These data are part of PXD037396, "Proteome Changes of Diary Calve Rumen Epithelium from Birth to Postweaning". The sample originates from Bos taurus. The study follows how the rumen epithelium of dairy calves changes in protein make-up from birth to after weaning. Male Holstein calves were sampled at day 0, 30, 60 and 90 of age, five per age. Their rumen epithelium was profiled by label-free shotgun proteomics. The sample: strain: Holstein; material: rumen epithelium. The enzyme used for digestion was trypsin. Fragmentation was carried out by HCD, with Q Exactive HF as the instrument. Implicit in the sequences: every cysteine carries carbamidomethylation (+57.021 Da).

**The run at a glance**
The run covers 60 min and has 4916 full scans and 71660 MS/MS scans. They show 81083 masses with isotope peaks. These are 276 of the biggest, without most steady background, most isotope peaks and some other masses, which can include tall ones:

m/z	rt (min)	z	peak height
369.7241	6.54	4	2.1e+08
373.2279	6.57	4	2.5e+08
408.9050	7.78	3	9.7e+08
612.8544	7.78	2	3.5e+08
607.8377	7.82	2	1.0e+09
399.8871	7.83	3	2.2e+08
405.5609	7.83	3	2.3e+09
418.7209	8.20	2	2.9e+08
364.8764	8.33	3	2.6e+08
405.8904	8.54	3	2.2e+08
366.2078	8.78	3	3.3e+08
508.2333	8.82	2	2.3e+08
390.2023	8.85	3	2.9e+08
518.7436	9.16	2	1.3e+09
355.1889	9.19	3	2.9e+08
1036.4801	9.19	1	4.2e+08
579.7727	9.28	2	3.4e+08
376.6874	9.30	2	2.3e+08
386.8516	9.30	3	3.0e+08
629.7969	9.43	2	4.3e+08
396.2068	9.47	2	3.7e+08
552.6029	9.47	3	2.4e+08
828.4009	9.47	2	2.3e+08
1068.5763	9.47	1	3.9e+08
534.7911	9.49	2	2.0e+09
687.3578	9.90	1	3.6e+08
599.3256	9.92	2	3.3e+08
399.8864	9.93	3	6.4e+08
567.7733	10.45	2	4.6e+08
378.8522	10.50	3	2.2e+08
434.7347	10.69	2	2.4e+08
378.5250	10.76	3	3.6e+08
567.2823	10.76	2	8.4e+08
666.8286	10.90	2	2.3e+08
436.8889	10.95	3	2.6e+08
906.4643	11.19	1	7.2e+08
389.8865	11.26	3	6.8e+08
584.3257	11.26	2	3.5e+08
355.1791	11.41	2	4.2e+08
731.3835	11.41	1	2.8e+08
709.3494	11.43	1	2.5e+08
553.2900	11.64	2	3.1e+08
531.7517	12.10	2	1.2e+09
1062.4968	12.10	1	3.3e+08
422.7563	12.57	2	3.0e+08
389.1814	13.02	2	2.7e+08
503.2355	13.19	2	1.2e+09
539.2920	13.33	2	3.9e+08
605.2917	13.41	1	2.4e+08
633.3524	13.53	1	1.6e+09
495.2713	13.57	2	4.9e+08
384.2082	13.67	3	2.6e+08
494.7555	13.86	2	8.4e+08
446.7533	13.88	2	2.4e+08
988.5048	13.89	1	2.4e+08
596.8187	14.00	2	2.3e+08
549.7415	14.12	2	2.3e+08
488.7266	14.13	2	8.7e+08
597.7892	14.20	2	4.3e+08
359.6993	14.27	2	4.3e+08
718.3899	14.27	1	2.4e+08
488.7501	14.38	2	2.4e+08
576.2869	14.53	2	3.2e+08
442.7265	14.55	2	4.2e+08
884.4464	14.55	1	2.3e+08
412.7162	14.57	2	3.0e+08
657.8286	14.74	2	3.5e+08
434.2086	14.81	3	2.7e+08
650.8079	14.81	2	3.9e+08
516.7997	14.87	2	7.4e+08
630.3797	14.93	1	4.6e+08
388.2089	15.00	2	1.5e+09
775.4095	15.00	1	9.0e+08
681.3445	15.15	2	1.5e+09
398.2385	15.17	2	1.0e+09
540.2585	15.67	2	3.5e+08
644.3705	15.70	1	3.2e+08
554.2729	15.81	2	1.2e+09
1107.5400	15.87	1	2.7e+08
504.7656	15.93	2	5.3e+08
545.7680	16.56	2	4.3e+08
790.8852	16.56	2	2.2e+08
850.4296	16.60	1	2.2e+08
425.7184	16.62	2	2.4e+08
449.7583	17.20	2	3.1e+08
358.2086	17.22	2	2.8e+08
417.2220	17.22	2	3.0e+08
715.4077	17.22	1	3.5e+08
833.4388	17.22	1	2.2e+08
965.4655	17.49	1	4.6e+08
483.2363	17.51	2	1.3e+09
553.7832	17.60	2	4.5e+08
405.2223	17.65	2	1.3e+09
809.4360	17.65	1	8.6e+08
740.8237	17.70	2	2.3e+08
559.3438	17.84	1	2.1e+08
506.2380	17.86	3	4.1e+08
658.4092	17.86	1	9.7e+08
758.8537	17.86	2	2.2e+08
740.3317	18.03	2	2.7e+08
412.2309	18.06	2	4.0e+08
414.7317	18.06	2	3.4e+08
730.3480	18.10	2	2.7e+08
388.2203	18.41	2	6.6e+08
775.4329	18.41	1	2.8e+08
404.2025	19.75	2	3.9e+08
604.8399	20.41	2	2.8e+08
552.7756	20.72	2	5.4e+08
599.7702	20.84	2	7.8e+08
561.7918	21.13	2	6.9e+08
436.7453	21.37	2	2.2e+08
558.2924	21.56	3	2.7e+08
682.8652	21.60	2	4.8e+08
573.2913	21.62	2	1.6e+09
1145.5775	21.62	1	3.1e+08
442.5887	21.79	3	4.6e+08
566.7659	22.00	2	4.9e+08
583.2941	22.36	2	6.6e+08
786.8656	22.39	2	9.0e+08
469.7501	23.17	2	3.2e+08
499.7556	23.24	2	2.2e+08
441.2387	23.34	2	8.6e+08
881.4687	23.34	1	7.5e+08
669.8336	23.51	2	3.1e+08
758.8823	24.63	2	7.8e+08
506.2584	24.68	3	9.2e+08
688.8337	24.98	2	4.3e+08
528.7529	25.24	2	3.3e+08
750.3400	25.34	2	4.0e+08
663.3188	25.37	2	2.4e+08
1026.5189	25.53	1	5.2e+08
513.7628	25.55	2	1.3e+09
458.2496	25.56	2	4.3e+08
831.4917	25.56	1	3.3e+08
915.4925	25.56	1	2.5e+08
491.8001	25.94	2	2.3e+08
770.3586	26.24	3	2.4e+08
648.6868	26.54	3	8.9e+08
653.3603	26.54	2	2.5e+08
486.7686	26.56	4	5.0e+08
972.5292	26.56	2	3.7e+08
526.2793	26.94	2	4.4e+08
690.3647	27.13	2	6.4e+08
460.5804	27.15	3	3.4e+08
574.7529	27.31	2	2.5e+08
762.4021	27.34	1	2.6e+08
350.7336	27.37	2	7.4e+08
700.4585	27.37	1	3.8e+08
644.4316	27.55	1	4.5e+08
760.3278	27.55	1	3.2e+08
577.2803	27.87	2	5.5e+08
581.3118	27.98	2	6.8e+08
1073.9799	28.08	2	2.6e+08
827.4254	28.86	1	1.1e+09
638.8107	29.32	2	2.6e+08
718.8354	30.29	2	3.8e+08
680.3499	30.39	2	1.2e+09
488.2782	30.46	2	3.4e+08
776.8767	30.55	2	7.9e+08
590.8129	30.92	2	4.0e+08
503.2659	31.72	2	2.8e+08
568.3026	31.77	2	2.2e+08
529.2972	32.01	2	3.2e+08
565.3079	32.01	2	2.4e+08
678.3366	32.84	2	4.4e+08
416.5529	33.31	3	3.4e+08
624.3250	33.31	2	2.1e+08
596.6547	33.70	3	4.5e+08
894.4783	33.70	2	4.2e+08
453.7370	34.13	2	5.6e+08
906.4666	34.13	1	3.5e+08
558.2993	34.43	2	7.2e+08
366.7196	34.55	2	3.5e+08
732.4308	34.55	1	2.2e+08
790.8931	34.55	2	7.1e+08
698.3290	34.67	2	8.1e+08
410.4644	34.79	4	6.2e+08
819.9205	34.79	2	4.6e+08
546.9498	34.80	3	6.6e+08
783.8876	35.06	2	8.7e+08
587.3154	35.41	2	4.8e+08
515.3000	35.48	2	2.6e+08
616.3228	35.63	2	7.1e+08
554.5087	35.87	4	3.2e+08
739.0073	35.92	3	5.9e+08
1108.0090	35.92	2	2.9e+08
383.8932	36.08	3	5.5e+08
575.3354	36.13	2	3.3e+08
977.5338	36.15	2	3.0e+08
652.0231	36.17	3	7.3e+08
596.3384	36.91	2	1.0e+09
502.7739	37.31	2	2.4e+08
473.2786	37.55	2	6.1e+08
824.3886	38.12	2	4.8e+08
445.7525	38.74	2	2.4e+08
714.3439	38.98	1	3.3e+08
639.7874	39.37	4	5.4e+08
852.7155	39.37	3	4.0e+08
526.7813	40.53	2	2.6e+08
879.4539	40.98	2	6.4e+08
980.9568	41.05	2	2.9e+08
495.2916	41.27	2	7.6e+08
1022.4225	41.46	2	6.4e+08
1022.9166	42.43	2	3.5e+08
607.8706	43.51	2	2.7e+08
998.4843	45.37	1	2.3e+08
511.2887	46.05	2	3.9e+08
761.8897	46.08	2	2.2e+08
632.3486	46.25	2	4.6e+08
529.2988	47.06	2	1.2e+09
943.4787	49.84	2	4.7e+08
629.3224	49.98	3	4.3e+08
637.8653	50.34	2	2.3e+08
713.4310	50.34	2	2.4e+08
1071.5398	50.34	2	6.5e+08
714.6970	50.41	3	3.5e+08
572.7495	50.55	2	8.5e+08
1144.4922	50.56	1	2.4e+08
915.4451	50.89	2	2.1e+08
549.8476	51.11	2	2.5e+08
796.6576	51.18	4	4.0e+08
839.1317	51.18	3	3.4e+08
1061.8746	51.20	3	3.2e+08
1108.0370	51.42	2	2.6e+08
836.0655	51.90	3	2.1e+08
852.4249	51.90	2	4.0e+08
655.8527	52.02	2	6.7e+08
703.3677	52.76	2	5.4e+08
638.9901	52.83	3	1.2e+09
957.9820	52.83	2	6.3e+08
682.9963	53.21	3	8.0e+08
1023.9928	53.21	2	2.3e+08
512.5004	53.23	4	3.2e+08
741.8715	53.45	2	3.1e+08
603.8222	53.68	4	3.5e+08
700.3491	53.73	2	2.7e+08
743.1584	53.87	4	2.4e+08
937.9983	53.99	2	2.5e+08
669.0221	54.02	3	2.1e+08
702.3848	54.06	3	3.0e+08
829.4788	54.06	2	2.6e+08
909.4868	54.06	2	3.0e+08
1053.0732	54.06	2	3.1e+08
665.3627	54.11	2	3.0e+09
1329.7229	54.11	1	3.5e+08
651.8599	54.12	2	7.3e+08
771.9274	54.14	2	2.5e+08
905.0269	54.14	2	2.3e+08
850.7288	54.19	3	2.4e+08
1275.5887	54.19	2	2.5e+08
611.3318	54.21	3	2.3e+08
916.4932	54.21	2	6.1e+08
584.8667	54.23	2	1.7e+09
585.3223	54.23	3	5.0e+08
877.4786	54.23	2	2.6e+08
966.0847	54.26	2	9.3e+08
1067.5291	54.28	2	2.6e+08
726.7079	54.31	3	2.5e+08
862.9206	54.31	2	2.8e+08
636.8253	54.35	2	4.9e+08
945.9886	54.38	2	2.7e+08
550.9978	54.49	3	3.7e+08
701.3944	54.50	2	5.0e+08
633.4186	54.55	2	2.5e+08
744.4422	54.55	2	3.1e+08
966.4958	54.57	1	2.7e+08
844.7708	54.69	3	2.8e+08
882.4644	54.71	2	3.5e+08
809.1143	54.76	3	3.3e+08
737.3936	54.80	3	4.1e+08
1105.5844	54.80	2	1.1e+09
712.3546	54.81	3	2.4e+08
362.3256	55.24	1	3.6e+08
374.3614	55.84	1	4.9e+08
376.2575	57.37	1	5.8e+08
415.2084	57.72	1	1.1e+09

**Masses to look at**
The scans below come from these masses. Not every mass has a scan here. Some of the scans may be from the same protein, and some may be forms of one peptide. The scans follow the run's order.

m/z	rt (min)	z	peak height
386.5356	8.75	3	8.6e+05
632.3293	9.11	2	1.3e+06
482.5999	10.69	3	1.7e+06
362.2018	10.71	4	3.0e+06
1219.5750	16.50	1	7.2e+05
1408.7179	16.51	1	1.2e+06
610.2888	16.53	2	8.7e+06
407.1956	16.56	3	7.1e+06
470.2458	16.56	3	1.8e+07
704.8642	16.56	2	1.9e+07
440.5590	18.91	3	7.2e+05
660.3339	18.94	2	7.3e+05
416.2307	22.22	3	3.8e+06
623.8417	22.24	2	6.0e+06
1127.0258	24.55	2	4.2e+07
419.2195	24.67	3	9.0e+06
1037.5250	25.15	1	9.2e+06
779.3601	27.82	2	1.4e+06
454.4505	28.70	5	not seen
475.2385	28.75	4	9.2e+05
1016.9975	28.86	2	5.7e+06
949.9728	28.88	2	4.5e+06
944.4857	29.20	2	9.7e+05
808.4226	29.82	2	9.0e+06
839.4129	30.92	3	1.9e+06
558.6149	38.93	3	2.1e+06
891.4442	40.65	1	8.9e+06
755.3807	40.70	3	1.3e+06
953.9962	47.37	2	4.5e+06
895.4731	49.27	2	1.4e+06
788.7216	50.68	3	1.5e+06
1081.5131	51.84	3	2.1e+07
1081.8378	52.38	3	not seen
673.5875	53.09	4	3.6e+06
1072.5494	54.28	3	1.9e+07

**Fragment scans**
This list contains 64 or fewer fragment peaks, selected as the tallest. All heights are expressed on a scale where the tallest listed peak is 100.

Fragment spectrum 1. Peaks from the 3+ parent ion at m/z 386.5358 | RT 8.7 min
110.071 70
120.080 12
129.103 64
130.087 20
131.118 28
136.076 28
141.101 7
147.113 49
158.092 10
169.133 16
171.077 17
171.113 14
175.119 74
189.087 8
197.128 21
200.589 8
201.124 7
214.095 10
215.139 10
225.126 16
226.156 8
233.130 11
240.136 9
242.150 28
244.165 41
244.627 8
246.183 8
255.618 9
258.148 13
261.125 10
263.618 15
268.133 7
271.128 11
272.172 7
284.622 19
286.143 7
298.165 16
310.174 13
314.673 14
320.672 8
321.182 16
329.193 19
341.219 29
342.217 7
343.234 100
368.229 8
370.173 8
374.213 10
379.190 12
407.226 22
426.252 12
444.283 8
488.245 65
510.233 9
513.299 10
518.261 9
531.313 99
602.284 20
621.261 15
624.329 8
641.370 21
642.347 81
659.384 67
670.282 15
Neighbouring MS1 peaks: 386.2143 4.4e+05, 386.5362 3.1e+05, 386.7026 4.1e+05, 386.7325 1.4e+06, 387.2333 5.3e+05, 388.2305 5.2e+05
Leading candidate: QKSAYTAYPK with an M+1 precursor
Estimated probability: 0.15
Other possibilities: Q[+0.9840]KSAYTAYPK, 0.15; another sequence or form, 0.70
The extra dalton could be deamidation or an isotope peak.
Protein: Hepatocyte growth factor-regulated tyrosine kinase substrate (HGS, Q0V8S0), if the peptide is right
Peak assignments for the leading candidate: {"129.103": "y1-H2O", "147.113": "y1", "244.165": "y2", "136.076": "Y immonium", "407.226": "y3", "130.087": "y1-NH3", "120.080": "b2-H2O²⁺", "240.136": "b2-NH3", "226.156": "y2-H2O"}

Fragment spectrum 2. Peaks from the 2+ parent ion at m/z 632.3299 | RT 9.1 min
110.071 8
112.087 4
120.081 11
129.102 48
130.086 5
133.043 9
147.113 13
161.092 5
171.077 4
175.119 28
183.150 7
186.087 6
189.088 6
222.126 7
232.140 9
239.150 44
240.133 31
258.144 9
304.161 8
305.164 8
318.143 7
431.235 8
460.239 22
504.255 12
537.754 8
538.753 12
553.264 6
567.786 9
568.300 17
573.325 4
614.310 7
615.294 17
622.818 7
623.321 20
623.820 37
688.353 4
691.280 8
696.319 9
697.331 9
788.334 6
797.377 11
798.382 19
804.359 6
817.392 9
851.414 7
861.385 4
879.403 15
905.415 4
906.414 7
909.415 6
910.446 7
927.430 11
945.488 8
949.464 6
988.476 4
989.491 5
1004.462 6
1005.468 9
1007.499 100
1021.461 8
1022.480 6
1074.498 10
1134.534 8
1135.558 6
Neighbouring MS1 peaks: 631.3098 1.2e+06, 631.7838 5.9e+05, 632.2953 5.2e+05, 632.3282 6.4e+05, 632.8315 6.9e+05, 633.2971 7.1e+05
Leading candidate: QKPITPETAEK with a sodium ion in place of a proton (+21.982 Da); the site is not settled
Estimated probability: 0.90
Protein: Cell division control protein 42 homolog (CDC42, Q2KJ93)
Peak assignments: {"1007.499": "y9", "129.102": "y1-H2O", "239.150": "b2-H2O", "623.820": "precursor-NH3²⁺", "240.133": "b2-NH3", "623.321": "precursor-H2O²⁺", "568.300": "y10²⁺", "147.113": "y1", "504.255": "y9²⁺", "797.377": "y7", "258.144": "y2-H2O", "696.319": "y6", "910.446": "y8", "989.491": "y9-H2O", "130.086": "y1-NH3"}

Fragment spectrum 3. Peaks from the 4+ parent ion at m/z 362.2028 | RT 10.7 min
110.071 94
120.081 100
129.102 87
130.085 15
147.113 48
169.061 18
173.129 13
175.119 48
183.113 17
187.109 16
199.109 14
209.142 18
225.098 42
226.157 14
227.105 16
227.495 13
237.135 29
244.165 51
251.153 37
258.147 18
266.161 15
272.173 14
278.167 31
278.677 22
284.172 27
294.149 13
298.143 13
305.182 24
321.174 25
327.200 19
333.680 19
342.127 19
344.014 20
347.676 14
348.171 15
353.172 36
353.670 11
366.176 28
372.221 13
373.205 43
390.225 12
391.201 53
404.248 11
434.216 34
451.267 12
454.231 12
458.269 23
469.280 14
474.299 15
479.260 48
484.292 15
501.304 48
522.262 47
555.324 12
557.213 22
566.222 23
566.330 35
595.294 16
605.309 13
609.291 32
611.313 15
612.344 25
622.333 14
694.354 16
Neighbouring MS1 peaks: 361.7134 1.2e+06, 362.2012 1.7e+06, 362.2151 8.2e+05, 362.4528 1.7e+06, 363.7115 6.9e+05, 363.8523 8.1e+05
Leading candidate: AKHEEVLQNLHK
Estimated probability: 0.90
Protein: CAP-Gly domain containing linker protein 1 (CLIP1, A0A3Q1MMB2)
Peak assignments: {"110.071": "H immonium", "129.102": "y1-H2O", "147.113": "y1", "284.172": "y2", "183.113": "b2-NH3", "694.354": "b6", "595.294": "b5", "266.161": "y2-H2O", "130.085": "y1-NH3", "347.676": "b6²⁺", "622.333": "y5-NH3", "298.143": "b5²⁺"}

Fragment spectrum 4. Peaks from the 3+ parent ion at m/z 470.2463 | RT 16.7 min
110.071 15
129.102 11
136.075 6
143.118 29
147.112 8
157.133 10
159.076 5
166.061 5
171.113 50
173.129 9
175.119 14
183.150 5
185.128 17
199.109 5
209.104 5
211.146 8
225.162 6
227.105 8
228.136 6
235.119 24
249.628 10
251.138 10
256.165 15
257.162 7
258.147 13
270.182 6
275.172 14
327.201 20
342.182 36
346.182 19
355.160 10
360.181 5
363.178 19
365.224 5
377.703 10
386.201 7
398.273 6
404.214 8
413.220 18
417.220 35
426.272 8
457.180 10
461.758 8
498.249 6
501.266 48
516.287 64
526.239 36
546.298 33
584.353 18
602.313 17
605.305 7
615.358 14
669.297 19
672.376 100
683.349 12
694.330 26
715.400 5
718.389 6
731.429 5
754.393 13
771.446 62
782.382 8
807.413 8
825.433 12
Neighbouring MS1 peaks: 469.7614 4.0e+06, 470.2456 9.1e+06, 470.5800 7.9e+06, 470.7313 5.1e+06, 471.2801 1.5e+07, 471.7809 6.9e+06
Leading candidate: PHQYPALTPEQK
Estimated probability: 0.99
Protein: Fructose-bisphosphate aldolase (ALDOA, A0ABI0NJ70)
Peak assignments: {"501.266": "y4", "526.239": "b4", "694.330": "b6", "235.119": "b2", "363.178": "b3", "602.313": "y5", "110.071": "H immonium", "275.172": "y2", "258.147": "y2-NH3", "129.102": "y1-H2O", "355.160": "internal PEQ", "251.138": "y4²⁺", "807.413": "b7", "147.112": "y1", "404.214": "y3", "386.201": "y3-H2O", "257.162": "y2-H2O", "136.075": "Y immonium", "498.249": "a4", "715.400": "y6"}

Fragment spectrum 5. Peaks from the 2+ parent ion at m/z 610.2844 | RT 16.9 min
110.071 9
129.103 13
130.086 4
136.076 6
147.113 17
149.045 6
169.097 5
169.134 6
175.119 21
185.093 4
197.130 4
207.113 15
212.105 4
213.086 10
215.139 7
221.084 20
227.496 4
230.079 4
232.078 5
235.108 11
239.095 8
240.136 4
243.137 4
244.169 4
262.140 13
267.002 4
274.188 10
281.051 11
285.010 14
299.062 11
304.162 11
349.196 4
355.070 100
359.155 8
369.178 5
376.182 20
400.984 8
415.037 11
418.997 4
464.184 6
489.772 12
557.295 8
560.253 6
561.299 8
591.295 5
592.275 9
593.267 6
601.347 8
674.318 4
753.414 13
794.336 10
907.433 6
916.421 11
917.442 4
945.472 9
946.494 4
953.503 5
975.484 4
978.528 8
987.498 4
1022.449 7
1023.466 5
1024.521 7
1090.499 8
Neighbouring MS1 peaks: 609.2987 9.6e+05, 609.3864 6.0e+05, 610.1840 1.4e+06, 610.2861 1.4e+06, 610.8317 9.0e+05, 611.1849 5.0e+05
Leading candidate: VPDITECQEK with an M+1 precursor
Estimated probability: 0.85
Other possibilities: another sequence or form, 0.15
Protein: NADH dehydrogenase [ubiquinone] 1 beta subcomplex subunit 10 (NDUFB10, Q02373)
Peak assignments: {"147.113": "y1", "129.103": "y1-H2O", "794.336": "y6", "1022.449": "y8", "560.253": "y9²⁺", "169.134": "a2", "197.130": "b2", "130.086": "y1-NH3"}

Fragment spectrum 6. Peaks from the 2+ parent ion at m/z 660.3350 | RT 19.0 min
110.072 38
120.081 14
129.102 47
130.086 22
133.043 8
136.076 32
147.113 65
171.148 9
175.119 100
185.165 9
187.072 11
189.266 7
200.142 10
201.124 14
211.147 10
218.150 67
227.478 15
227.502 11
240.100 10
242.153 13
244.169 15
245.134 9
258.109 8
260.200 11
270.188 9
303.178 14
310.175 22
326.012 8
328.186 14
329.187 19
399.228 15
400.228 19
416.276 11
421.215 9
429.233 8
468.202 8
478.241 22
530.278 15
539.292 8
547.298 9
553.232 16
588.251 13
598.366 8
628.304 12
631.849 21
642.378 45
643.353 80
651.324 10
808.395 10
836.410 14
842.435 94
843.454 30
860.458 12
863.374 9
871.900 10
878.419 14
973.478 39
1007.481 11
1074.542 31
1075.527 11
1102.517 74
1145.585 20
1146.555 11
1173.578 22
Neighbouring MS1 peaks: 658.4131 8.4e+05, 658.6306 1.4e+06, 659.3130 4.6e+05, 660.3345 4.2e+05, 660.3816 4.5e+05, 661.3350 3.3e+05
Leading candidate: LRENLTDMEAK
Estimated probability: 0.99
Protein: CAP-Gly domain containing linker protein 1 (CLIP1, A0A3Q1MMB2)
Peak assignments: {"842.435": "b7", "1102.517": "b9", "218.150": "y2", "147.113": "y1", "129.102": "y1-H2O", "973.478": "b8", "130.086": "y1-NH3", "329.187": "y3-H2O", "201.124": "y2-NH3", "651.324": "precursor-H2O²⁺", "270.188": "b2"}

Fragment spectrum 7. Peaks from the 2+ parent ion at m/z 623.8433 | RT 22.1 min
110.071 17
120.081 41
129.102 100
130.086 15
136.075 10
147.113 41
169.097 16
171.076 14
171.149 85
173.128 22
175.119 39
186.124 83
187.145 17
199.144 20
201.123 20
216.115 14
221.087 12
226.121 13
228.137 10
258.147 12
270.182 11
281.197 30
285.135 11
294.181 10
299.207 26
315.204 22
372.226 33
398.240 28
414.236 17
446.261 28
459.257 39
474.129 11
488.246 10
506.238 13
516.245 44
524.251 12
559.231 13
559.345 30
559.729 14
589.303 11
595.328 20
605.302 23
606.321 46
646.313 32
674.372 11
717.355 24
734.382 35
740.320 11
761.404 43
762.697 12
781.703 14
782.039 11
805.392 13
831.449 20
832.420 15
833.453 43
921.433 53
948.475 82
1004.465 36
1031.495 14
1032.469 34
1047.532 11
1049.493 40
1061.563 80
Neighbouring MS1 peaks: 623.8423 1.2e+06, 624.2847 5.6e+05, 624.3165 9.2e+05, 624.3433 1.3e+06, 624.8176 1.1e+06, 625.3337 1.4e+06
Leading candidate: GKLDVQFSGPAK
Estimated probability: 0.99
Protein: Filamin A (FLNA, F1N169)
Peak assignments: {"129.102": "y1-H2O", "186.124": "b2", "948.475": "y9", "1061.563": "y10", "606.321": "y6", "833.453": "y8", "147.113": "y1", "120.081": "F immonium", "459.257": "y5", "734.382": "y7", "372.226": "y4", "281.197": "b3-H2O", "299.207": "b3", "717.355": "y7-NH3", "315.204": "y3", "201.123": "y2-NH3", "595.328": "y11²⁺", "414.236": "b4", "169.097": "b2-NH3", "130.086": "y1-NH3", "589.303": "y6-NH3"}
Likely interfering peptide: VVQCSDLGLEK, 2+, precursor 624.32. Ions: b2 199.144, y4 446.261, y5 559.345, y6 674.372, y7 761.404, y8 921.433, y9 1049.493

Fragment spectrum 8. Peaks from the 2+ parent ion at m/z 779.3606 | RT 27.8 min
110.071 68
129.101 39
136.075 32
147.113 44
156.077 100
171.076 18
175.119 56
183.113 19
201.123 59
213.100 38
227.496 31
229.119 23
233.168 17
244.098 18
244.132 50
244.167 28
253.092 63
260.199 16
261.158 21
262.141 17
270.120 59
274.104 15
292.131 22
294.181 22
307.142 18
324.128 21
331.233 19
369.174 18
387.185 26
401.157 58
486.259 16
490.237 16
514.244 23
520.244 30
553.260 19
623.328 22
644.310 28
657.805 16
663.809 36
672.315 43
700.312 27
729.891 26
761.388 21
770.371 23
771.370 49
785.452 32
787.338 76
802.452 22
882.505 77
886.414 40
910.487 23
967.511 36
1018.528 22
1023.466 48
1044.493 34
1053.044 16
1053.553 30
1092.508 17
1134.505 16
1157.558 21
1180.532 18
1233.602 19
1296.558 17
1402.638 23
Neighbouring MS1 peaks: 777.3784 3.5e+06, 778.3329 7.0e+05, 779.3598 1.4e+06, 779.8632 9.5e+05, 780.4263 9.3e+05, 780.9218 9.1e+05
Leading candidate: SGVYQHVSGEIMGGH
Estimated probability: 0.99
Protein: Cathepsin B (CTSB, P07688)
Peak assignments: {"156.077": "y1", "787.338": "y8", "110.071": "H immonium", "270.120": "y3", "401.157": "y4", "244.132": "b3", "771.370": "b7", "1023.466": "y10", "672.315": "b6", "886.414": "y9", "213.100": "y2", "1044.493": "b10", "136.075": "Y immonium", "700.312": "y7", "387.185": "internal SGEI", "514.244": "y5", "1402.638": "b14", "292.131": "internal YQ", "1157.558": "b11", "1296.558": "y12-H2O", "1134.505": "y11-NH3", "657.805": "y12²⁺", "274.104": "internal SGE"}

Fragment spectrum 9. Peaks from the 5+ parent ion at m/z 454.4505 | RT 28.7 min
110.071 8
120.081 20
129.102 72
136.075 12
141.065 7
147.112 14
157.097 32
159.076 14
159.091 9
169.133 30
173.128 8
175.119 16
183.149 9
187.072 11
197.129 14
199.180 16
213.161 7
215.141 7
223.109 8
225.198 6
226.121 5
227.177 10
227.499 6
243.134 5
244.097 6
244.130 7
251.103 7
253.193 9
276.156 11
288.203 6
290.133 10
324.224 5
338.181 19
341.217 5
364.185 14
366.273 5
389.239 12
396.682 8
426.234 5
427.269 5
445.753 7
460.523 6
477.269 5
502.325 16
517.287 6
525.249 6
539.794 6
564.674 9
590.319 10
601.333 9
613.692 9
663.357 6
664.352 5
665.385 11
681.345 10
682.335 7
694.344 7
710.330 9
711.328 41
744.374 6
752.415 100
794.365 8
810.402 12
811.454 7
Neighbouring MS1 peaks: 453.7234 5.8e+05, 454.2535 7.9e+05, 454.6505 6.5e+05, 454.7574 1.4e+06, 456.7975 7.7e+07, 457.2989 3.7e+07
Leading candidate: no confident match
Several fragments fit a peptide of similar m/z: GVSYLLEK, 2+, precursor 454.76. Ions: y1 147.112, b2 157.097, b3 244.130, y2 276.156, y3 389.239, y4 502.325, y5 665.385, y6 752.415

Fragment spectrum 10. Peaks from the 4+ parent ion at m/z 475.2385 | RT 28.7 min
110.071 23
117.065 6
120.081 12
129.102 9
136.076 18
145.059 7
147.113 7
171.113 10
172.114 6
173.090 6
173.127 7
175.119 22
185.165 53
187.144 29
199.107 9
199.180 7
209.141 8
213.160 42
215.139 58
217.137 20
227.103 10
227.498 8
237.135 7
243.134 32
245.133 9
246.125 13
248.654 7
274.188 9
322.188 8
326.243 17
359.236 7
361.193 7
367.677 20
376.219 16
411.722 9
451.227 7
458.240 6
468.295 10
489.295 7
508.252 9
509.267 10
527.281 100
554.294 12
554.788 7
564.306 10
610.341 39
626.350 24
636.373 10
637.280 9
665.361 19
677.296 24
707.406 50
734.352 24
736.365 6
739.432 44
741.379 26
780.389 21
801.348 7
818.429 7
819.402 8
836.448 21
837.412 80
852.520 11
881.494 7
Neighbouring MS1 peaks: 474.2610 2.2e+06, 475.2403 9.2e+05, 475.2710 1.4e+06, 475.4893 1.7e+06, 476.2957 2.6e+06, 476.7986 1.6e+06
Leading candidate: SGVYQHVSGEIMGGHAIR
Estimated probability: 0.90
Protein: Cathepsin B (CTSB, P07688)
Peak assignments: {"610.341": "y6", "741.379": "y7", "110.071": "H immonium", "175.119": "y1", "136.076": "Y immonium", "819.402": "y15-NH3²⁺", "248.654": "y4²⁺", "145.059": "b2", "359.236": "y3", "117.065": "a2"}
Likely interfering peptide: LEAFLTQK, 2+, precursor 475.27. Ions: y1 147.113, b2 243.134, y3 376.219, y5 636.373, y6 707.406, y7 836.448

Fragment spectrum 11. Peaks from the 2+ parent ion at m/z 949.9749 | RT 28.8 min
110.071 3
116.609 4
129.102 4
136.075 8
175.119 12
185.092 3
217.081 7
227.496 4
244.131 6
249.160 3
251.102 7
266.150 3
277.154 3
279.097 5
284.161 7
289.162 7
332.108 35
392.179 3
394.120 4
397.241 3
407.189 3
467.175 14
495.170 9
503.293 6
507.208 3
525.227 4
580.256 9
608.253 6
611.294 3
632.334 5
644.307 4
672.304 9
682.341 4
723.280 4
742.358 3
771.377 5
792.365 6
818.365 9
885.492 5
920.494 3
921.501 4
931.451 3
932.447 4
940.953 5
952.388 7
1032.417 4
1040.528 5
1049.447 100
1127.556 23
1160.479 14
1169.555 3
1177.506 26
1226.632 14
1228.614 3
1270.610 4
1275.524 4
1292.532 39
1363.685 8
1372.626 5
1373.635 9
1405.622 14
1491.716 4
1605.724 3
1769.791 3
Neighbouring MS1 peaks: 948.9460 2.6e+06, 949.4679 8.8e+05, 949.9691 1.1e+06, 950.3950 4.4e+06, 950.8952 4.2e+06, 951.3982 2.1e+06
Leading candidate: SGVYQHVSGEIMGGHAIR with an M+1 precursor
Estimated probability: 0.90
Protein: Cathepsin B (CTSB, P07688)
Peak assignments: {"1127.556": "y11", "1226.632": "y12", "175.119": "y1", "672.304": "b6", "1363.685": "y13", "136.075": "Y immonium", "244.131": "b3", "940.953": "precursor-NH3²⁺", "771.377": "b7", "1040.528": "y10", "682.341": "y13²⁺", "1270.610": "b12-H2O", "407.189": "b4", "110.071": "H immonium"}

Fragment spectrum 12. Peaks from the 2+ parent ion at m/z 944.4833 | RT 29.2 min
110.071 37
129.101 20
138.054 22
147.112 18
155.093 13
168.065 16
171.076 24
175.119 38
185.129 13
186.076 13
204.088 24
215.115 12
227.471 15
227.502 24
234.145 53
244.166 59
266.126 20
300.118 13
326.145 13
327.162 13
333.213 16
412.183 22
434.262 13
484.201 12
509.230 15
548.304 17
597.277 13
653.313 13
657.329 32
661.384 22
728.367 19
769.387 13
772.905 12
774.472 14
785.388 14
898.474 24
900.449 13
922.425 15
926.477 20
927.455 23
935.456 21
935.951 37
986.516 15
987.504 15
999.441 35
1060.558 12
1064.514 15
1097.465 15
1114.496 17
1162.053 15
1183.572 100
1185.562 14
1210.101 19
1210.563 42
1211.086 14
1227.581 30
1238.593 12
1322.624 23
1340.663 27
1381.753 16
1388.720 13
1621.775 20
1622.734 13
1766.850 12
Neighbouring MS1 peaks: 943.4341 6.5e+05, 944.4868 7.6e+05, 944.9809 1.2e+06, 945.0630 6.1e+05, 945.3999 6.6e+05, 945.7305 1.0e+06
Leading candidate: GGTQYDQNHLILNTVSK
Estimated probability: 0.99
Protein: Crystallin beta-gamma domain containing 1 (CRYBG1, A0A3Q1MCW7)
Peak assignments: {"234.145": "y2", "1210.563": "b11-NH3", "110.071": "H immonium", "935.951": "precursor-NH3²⁺", "1227.581": "b11", "1340.663": "b12", "1322.624": "b12-H2O", "661.384": "y6", "129.101": "y1-H2O", "147.112": "y1", "1114.496": "b10", "548.304": "y5", "333.213": "y3", "1381.753": "y12", "1097.465": "b10-NH3", "774.472": "y7", "434.262": "y4", "326.145": "b4-H2O", "769.387": "b14-H2O²⁺", "772.905": "y13²⁺"}

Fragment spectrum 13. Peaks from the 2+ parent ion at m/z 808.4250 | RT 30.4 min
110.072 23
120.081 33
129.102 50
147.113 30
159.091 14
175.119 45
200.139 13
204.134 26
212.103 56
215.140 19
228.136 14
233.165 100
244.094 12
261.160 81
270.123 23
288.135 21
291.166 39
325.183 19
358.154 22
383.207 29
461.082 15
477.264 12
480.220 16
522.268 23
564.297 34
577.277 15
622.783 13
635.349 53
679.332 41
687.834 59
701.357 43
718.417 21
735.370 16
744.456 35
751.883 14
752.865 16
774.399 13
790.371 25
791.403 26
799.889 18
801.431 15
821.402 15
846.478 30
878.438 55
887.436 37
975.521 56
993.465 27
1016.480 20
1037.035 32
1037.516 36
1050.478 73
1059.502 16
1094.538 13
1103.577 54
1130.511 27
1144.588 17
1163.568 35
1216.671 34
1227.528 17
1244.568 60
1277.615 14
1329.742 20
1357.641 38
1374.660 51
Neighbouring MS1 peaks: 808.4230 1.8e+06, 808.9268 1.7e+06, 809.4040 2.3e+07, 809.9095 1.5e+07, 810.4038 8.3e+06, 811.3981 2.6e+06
Leading candidate: LKPNLGN[+0.9840]GADLPSYR
Estimated probability: 0.99
Protein: Nuclear migration protein nudC (NUDC, Q17QG2)
Peak assignments: {"1050.478": "y10", "687.834": "y13²⁺", "878.438": "y8", "635.349": "y5", "1374.660": "y13", "175.119": "y1", "679.332": "y13-NH3²⁺", "1357.641": "y13-NH3", "1163.568": "y11", "993.465": "y9", "522.268": "y4", "821.402": "y7", "1277.615": "y12", "751.883": "y14²⁺", "244.094": "internal N[+0.9840]GA"}

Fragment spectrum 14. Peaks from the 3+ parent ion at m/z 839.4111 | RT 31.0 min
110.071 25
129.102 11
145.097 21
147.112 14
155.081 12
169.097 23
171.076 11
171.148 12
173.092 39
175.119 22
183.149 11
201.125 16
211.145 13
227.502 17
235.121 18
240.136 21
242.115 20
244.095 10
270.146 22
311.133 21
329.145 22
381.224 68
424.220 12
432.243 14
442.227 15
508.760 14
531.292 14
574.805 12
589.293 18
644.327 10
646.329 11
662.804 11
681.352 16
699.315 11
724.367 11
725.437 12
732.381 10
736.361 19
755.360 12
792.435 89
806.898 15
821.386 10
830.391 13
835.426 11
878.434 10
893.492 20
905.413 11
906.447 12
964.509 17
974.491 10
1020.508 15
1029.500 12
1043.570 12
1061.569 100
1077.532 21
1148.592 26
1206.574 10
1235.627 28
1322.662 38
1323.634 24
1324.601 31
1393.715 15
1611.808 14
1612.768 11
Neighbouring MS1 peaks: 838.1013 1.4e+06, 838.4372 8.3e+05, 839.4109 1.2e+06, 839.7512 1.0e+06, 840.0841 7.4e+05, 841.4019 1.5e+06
Leading candidate: ATSSLSTSGISMASSSPATPSNIPHK
Estimated probability: 0.90
Protein: CAP-Gly domain containing linker protein 1 (CLIP1, A0A3Q1MMB2)
Peak assignments: {"1061.569": "y10", "792.435": "y7", "381.224": "y3", "173.092": "b2", "1322.662": "y13", "1235.627": "y12", "1148.592": "y11", "110.071": "H immonium", "169.097": "internal PA", "270.146": "internal PAT", "329.145": "b4-H2O", "145.097": "a2", "893.492": "y8", "242.115": "b3-H2O", "235.121": "internal PH", "964.509": "y9", "201.125": "internal SL", "1020.508": "y21-NH3²⁺", "442.227": "b5-H2O", "1393.715": "y14", "531.292": "y10²⁺", "1611.808": "y16", "147.112": "y1", "211.145": "internal IP", "1043.570": "y10-H2O", "155.081": "b2-H2O", "574.805": "y11²⁺", "646.329": "internal PSNIPH", "129.102": "y1-H2O", "183.149": "internal IP-CO", "974.491": "b11-H2O"}

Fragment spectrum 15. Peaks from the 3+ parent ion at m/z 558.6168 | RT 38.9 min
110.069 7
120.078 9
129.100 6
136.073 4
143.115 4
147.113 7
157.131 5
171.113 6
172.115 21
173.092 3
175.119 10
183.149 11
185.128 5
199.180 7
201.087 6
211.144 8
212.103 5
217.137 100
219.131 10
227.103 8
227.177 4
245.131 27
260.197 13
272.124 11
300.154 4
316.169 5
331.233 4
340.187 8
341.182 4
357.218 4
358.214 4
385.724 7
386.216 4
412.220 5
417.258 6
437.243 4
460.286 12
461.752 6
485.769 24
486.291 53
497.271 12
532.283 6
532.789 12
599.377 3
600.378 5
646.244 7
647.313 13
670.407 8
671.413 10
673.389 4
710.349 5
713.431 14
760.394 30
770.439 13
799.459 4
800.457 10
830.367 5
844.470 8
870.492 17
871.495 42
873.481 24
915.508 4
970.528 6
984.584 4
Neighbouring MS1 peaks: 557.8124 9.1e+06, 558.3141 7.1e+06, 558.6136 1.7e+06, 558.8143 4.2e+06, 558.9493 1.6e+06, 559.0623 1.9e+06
Leading candidate: YSHEEIAMAT[-18.0106]VTALR
Estimated probability: 0.35
Other possibilities: another sequence or form, 0.65
Protein: Fructose-bisphosphate aldolase (ALDOA, A0ABI0NJ70), if the peptide is right
Peak assignments: {"713.431": "y7", "460.286": "y4", "175.119": "y1", "844.470": "y8", "646.244": "b5", "110.069": "H immonium", "830.367": "b7", "357.218": "y7²⁺", "136.073": "Y immonium", "915.508": "y9"}

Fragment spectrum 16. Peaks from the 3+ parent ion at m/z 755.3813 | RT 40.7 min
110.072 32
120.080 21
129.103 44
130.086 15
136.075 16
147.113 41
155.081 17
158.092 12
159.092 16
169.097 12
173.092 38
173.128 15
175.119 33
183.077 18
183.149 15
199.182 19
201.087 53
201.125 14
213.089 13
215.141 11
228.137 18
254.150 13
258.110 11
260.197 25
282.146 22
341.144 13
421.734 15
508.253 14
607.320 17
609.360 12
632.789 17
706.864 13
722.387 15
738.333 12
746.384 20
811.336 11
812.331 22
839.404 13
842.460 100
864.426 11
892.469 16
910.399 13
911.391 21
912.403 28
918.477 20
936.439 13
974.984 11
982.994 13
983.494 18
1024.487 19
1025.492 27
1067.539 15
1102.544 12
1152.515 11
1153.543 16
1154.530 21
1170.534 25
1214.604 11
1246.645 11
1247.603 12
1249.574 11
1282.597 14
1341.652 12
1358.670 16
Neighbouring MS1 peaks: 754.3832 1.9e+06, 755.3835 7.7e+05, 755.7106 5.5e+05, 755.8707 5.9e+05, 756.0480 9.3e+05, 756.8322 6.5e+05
Leading candidate: EAVEGALHVQECVPENLELK
Estimated probability: 0.90
Protein: Lambda-crystallin homolog (CRYL1, Q8SPX7)
Peak assignments: {"842.460": "y7", "201.087": "b2", "129.103": "y1-H2O", "147.113": "y1", "173.092": "a2", "110.072": "H immonium", "260.197": "y2", "282.146": "b3-H2O", "918.477": "y16²⁺", "183.077": "b2-H2O", "983.494": "y17²⁺+i", "1358.670": "y11", "421.734": "y7²⁺", "130.086": "y1-NH3", "982.994": "y17²⁺", "341.144": "internal PEN", "1341.652": "y11-NH3", "258.110": "internal EGA"}

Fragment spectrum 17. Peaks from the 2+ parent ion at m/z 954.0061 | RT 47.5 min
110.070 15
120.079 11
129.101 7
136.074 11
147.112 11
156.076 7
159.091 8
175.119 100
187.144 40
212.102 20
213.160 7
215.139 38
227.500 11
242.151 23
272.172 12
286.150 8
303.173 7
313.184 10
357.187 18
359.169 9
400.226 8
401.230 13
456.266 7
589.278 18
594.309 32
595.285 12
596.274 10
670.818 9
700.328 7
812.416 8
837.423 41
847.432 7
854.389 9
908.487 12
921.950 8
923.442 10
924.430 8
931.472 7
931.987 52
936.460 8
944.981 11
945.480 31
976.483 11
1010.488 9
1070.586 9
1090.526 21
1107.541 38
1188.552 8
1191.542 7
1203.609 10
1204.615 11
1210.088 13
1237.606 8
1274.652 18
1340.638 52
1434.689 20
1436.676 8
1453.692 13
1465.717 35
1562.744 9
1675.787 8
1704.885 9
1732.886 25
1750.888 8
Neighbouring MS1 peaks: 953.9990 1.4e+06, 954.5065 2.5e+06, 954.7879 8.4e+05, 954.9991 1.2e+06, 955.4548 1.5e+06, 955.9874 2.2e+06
Leading candidate: TILQCALNRPAFFAER
Estimated probability: 0.60
Other possibilities: another sequence or form, 0.40
Protein: Annexin A7 (ANXA7, P20072), if the peptide is right
Peak assignments: {"175.119": "y1", "837.423": "y7", "187.144": "a2", "215.139": "b2", "945.480": "precursor-NH3²⁺", "1732.886": "b15", "1434.689": "y12-NH3", "357.187": "y3-H2O", "1274.652": "y11-NH3", "120.079": "F immonium", "1070.586": "b9", "1562.744": "y13-NH3", "1704.885": "a15", "286.150": "y2-H2O"}

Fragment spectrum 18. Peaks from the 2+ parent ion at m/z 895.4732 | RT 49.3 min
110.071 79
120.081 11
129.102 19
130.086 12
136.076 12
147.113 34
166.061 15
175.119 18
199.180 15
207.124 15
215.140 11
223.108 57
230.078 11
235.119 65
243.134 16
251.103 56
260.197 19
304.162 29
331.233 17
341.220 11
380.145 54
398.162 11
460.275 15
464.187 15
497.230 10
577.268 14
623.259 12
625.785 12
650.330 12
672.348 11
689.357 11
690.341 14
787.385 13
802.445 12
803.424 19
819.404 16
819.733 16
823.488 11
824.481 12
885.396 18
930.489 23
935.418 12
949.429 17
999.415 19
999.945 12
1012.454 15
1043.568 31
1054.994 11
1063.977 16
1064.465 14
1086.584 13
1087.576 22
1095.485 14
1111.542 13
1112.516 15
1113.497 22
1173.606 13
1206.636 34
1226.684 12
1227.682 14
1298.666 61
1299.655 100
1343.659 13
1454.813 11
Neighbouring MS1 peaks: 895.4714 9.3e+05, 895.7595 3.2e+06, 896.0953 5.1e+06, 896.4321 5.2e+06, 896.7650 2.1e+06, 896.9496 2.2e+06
Leading candidate: KARAYGPGIEPTGNMVK with an M+1 precursor
Estimated probability: 0.40
Other possibilities: M[+15.9949]AARRDGWLGPAFGLR, 0.10; another sequence or form, 0.50
Another sequence also explains some of the peaks.
Protein: Filamin A (FLNA, F1N169), if the peptide is right
Peak assignments for the leading candidate: {"1298.666": "b13", "147.113": "y1", "1043.568": "b10", "129.102": "y1-H2O", "130.086": "y1-NH3", "136.076": "Y immonium"}

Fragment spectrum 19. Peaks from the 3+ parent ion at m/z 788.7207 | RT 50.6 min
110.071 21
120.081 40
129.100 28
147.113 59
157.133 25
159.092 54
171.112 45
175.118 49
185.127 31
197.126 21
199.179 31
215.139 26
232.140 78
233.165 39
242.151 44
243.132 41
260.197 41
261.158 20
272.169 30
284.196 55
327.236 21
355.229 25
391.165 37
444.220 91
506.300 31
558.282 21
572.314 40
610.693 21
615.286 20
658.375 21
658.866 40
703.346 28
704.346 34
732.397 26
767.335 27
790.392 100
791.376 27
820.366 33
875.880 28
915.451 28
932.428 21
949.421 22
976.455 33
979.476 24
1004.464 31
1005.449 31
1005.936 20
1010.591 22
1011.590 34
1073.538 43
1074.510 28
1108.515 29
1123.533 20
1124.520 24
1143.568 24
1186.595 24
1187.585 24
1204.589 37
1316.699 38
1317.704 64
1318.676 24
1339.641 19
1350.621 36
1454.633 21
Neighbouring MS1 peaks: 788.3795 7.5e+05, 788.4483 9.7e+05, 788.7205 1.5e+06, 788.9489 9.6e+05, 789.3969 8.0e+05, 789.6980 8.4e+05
Leading candidate: LGLALEQNADSQ[+0.9840]FWSMKPDGR
Estimated probability: 0.60
Other possibilities: LGLALEQN[+0.9840]ADSQFWSMKPDGR, 0.20; LGLALEQNADSQFWSMKPDGR with an M+1 precursor, 0.10
Protein: Crystallin beta-gamma domain containing 1 (CRYBG1, A0A3Q1MCW7)
Peak assignments for the leading candidate: {"790.392": "y7", "444.220": "y4", "232.140": "y2", "284.196": "b3", "159.092": "W immonium", "175.118": "y1", "171.112": "b2", "242.151": "internal GLA", "572.314": "y5", "120.081": "F immonium", "820.366": "y14²⁺", "976.455": "y8", "1005.449": "y17²⁺", "703.346": "y6", "875.880": "y15-NH3²⁺", "355.229": "b4", "327.236": "a4", "1454.633": "y12", "1123.533": "y9"}

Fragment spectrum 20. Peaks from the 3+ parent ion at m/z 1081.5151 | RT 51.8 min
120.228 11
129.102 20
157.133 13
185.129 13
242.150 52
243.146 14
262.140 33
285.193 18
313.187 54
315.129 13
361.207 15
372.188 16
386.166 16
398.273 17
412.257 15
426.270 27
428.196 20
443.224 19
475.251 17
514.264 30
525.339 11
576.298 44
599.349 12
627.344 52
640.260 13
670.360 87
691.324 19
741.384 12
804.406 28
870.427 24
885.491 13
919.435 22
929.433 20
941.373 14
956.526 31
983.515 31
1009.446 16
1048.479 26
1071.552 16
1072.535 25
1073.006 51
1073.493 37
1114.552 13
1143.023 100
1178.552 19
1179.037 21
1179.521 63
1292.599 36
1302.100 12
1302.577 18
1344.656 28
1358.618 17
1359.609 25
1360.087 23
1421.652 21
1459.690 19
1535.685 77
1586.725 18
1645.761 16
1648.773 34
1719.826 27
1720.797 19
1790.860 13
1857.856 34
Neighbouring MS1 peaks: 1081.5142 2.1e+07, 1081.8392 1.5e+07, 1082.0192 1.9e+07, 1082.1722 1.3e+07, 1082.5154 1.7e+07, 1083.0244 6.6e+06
Leading candidate: ALGALVDSCAPGLCPDWDSWDASKPVNNAR
Estimated probability: 0.90
Protein: Filamin A (FLNA, F1N169)
Peak assignments: {"1143.023": "y20²⁺", "670.360": "y6", "313.187": "b4", "242.150": "b3", "1857.856": "y16", "956.526": "y9", "1344.656": "y12", "426.270": "b5", "929.433": "y16²⁺", "428.196": "internal PGLC", "1178.552": "y21²⁺", "1459.690": "y13", "285.193": "a4", "398.273": "a5", "1645.761": "y14", "1009.446": "y17²⁺", "1071.552": "y10", "412.257": "internal SKPV", "885.491": "y8", "157.133": "a2", "185.129": "b2", "525.339": "b6"}
Likely interfering peptide: KNEAAINEIMEDLDTNVDK, 2+, precursor 1081.52. Ions: b2 243.146, y2 262.140, y3 361.207, b3 372.188, b4 443.224, y4 475.251, b5 514.264, y5 576.298, b6 627.344, y6 691.324, b7 741.384, y7 804.406, b8 870.427, y8 919.435, b9 983.515, y9 1048.479, b10 1114.552, y10 1179.521, y11 1292.599, b12 1358.618, y12 1421.652, y13 1535.685, y14 1648.773

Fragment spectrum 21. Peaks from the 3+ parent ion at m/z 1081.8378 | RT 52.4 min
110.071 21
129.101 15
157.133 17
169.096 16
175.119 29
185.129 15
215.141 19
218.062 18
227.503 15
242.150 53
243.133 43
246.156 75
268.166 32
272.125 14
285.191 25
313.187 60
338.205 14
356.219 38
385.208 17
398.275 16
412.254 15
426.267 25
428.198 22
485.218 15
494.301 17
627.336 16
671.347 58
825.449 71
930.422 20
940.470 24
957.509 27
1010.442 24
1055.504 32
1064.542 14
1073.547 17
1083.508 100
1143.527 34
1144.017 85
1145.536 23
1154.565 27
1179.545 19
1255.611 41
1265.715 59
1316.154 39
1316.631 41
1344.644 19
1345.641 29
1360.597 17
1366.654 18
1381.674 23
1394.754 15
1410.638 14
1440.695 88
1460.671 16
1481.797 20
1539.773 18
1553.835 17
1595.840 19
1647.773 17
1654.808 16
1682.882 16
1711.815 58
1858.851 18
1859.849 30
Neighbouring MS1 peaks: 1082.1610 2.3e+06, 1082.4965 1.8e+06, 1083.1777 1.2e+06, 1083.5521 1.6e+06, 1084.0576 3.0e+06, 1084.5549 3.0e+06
Against scan 20, the neutral mass is about 0.97 Da heavier. The peaks in common include that scan's b2, b3, b4 and b5. Moved by the same mass, divided by the ion's charge: scan 20's y9 to 957.509, y12 to 1345.641, y13 to 1460.671, y16 to 1858.851, y20²⁺ to 1143.527.
Leading candidate: ALGALVDSCAPGLCPDWDSWDASKPVNN[+0.9840]AR
Estimated probability: 0.80
Other possibilities: ALGALVDSCAPGLCPDWDSWDASKPVN[+0.9840]NAR, 0.05
Localization is not certain.
Protein: Filamin A (FLNA, F1N169)
Peak assignments for the leading candidate: {"246.156": "y2", "313.187": "b4", "671.347": "y6", "242.150": "b3", "1143.527": "y20²⁺", "268.166": "internal PGL", "1055.504": "b11", "1859.849": "y16+i", "175.119": "y1", "1345.641": "y12", "957.509": "y9", "285.191": "a4", "426.267": "b5", "940.470": "b10-H2O", "428.198": "internal PGLC", "1858.851": "y16", "157.133": "a2", "1460.671": "y13", "398.275": "a5", "185.129": "b2", "412.254": "internal SKPV"}

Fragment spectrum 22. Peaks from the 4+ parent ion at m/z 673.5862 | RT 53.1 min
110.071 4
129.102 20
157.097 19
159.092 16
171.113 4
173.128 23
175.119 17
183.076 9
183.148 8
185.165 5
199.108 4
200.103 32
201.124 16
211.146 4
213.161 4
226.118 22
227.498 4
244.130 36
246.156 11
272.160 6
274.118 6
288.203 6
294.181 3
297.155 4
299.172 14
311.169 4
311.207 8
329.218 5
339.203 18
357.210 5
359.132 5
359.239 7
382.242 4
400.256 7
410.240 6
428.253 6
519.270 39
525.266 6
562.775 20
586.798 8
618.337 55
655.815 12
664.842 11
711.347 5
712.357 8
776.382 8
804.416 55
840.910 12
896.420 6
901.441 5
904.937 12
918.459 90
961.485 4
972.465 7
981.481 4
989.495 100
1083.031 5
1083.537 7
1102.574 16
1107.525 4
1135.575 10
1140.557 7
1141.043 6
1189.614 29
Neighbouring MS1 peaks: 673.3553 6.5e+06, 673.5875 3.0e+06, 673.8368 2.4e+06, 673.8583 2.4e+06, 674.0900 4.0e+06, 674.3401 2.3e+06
Leading candidate: AQVLDWGLQEQLWPHMEAMRPR
Estimated probability: 0.99
Protein: Inositol-3-phosphate synthase 1 (ISYNA1, Q2NL29)
Peak assignments: {"200.103": "b2", "562.775": "y9²⁺", "175.119": "y1", "159.092": "W immonium", "299.172": "b3", "904.937": "y14²⁺", "840.910": "y13²⁺", "655.815": "y10²⁺", "183.076": "b2-NH3", "712.357": "y11²⁺", "776.382": "y12²⁺", "1140.557": "b10", "1083.537": "y17²⁺+i", "896.420": "y14-NH3²⁺", "901.441": "b15²⁺", "359.132": "internal DWG", "1083.031": "y17²⁺", "961.485": "y15²⁺", "1107.525": "y9-NH3", "981.481": "y16-NH3²⁺", "110.071": "H immonium"}

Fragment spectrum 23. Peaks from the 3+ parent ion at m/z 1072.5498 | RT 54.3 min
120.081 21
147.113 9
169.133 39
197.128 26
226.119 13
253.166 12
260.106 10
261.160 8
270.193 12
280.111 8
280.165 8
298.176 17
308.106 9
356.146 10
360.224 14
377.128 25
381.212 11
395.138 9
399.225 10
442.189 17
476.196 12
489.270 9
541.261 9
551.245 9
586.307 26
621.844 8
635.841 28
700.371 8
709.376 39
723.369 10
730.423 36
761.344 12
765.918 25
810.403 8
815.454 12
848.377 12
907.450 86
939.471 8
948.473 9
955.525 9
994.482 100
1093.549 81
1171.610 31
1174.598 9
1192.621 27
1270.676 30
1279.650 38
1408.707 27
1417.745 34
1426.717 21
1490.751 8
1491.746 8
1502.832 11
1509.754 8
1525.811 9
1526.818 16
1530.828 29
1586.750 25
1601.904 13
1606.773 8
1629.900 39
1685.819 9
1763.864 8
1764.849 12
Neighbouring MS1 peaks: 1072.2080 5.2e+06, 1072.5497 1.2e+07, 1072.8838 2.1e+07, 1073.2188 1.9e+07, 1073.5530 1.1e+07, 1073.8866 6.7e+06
Leading candidate: LRPLSYPQTDVFLVCFSVVSPSSFENVK
Estimated probability: 0.99
Protein: Cell division control protein 42 homolog (CDC42, Q2KJ93)
Peak assignments: {"994.482": "y9", "907.450": "y8", "1093.549": "y10", "1629.900": "b14", "709.376": "b12²⁺", "1279.650": "y12", "730.423": "b6", "1417.745": "b12", "1171.610": "b10", "1270.676": "b11", "1530.828": "b13", "635.841": "b11²⁺", "1408.707": "y13-H2O", "1192.621": "y11", "586.307": "b10²⁺", "377.128": "internal CFS-H2O", "1586.750": "y14", "765.918": "b13²⁺", "120.081": "F immonium", "1426.717": "y13", "298.176": "internal PLS", "442.189": "internal PQTD", "360.224": "y3", "226.119": "internal PQ", "1601.904": "a14", "253.166": "b2-NH3", "270.193": "b2", "815.454": "b14²⁺", "1502.832": "a13", "260.106": "internal VC", "723.369": "y6", "489.270": "y4", "308.106": "internal CF", "147.113": "y1", "541.261": "internal PQTDV", "1685.819": "y15", "395.138": "internal CFS", "1174.598": "y11-H2O", "280.165": "internal PLS-H2O", "280.111": "internal CF-CO", "261.160": "internal FL", "700.371": "b12-H2O²⁺", "810.403": "y7"}

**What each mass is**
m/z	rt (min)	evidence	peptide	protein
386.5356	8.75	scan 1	QKSAYTAYPK with an M+1 precursor (only a guess)	HGS, if the peptide is right
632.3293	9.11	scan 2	QKPITPETAEK, carrying a sodium ion in place of a proton (+21.982 Da) at an undetermined site	CDC42
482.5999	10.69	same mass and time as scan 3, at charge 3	AKHEEVLQNLHK	CLIP1
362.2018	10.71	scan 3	AKHEEVLQNLHK	CLIP1
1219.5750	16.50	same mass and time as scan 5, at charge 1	VPDITECQEK with an M+1 precursor	NDUFB10
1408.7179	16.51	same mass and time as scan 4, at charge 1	PHQYPALTPEQK	ALDOA
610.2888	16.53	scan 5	VPDITECQEK with an M+1 precursor	NDUFB10
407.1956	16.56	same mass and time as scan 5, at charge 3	VPDITECQEK with an M+1 precursor	NDUFB10
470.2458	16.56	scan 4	PHQYPALTPEQK	ALDOA
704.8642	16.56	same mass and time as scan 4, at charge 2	PHQYPALTPEQK	ALDOA
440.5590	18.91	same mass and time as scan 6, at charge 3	LRENLTDMEAK	CLIP1
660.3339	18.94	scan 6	LRENLTDMEAK	CLIP1
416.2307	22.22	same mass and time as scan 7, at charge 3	GKLDVQFSGPAK	FLNA
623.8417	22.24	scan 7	GKLDVQFSGPAK	FLNA
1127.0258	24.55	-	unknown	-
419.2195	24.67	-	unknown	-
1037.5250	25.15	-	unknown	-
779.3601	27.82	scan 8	SGVYQHVSGEIMGGH	CTSB
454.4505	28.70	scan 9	unknown	-
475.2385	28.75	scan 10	SGVYQHVSGEIMGGHAIR	CTSB
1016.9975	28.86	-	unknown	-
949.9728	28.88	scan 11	SGVYQHVSGEIMGGHAIR with an M+1 precursor	CTSB
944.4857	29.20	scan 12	GGTQYDQNHLILNTVSK	CRYBG1
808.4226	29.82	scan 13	LKPNLGN[+0.9840]GADLPSYR	NUDC
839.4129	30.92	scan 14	ATSSLSTSGISMASSSPATPSNIPHK	CLIP1
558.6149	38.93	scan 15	YSHEEIAMAT[-18.0106]VTALR (only a guess)	ALDOA, if the peptide is right
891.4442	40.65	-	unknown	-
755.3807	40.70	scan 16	EAVEGALHVQECVPENLELK	CRYL1
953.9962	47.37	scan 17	TILQCALNRPAFFAER (uncertain)	ANXA7, if the peptide is right
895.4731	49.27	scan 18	KARAYGPGIEPTGNMVK with an M+1 precursor (only a guess)	FLNA, if the peptide is right
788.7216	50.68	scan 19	LGLALEQNADSQ[+0.9840]FWSMKPDGR (modification uncertain)	CRYBG1
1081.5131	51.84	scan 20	ALGALVDSCAPGLCPDWDSWDASKPVNNAR	FLNA
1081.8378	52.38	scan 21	ALGALVDSCAPGLCPDWDSWDASKPVNN[+0.9840]AR (site uncertain)	FLNA
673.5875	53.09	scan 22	AQVLDWGLQEQLWPHMEAMRPR	ISYNA1
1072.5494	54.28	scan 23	LRPLSYPQTDVFLVCFSVVSPSSFENVK	CDC42

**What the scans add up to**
- Scans 2 and 23: 2 peptides of Cell division control protein 42 homolog (CDC42, Q2KJ93). These scans cover residues 67-94 and 134-144 of its 191 residues.
- Scans 3, 6 and 14: 3 peptides of CAP-Gly domain containing linker protein 1 (CLIP1, A0A3Q1MMB2). These scans cover residues 145-170, 887-897 and 1027-1038 of its 2215 residues.
- Scans 7, 20 and 21: 2 peptides of Filamin A (FLNA, F1N169). These scans cover residues 197-226 and 905-916 of its 2647 residues. Scan 18 may belong here too.
- Scans 8, 10 and 11: 2 peptides of Cathepsin B (CTSB, P07688). These scans cover residues 264-281 of its 335 residues.
- Scans 12 and 19: 2 peptides of Crystallin beta-gamma domain containing 1 (CRYBG1, A0A3Q1MCW7). These scans cover residues 2055-2075 and 2090-2106 of its 2118 residues.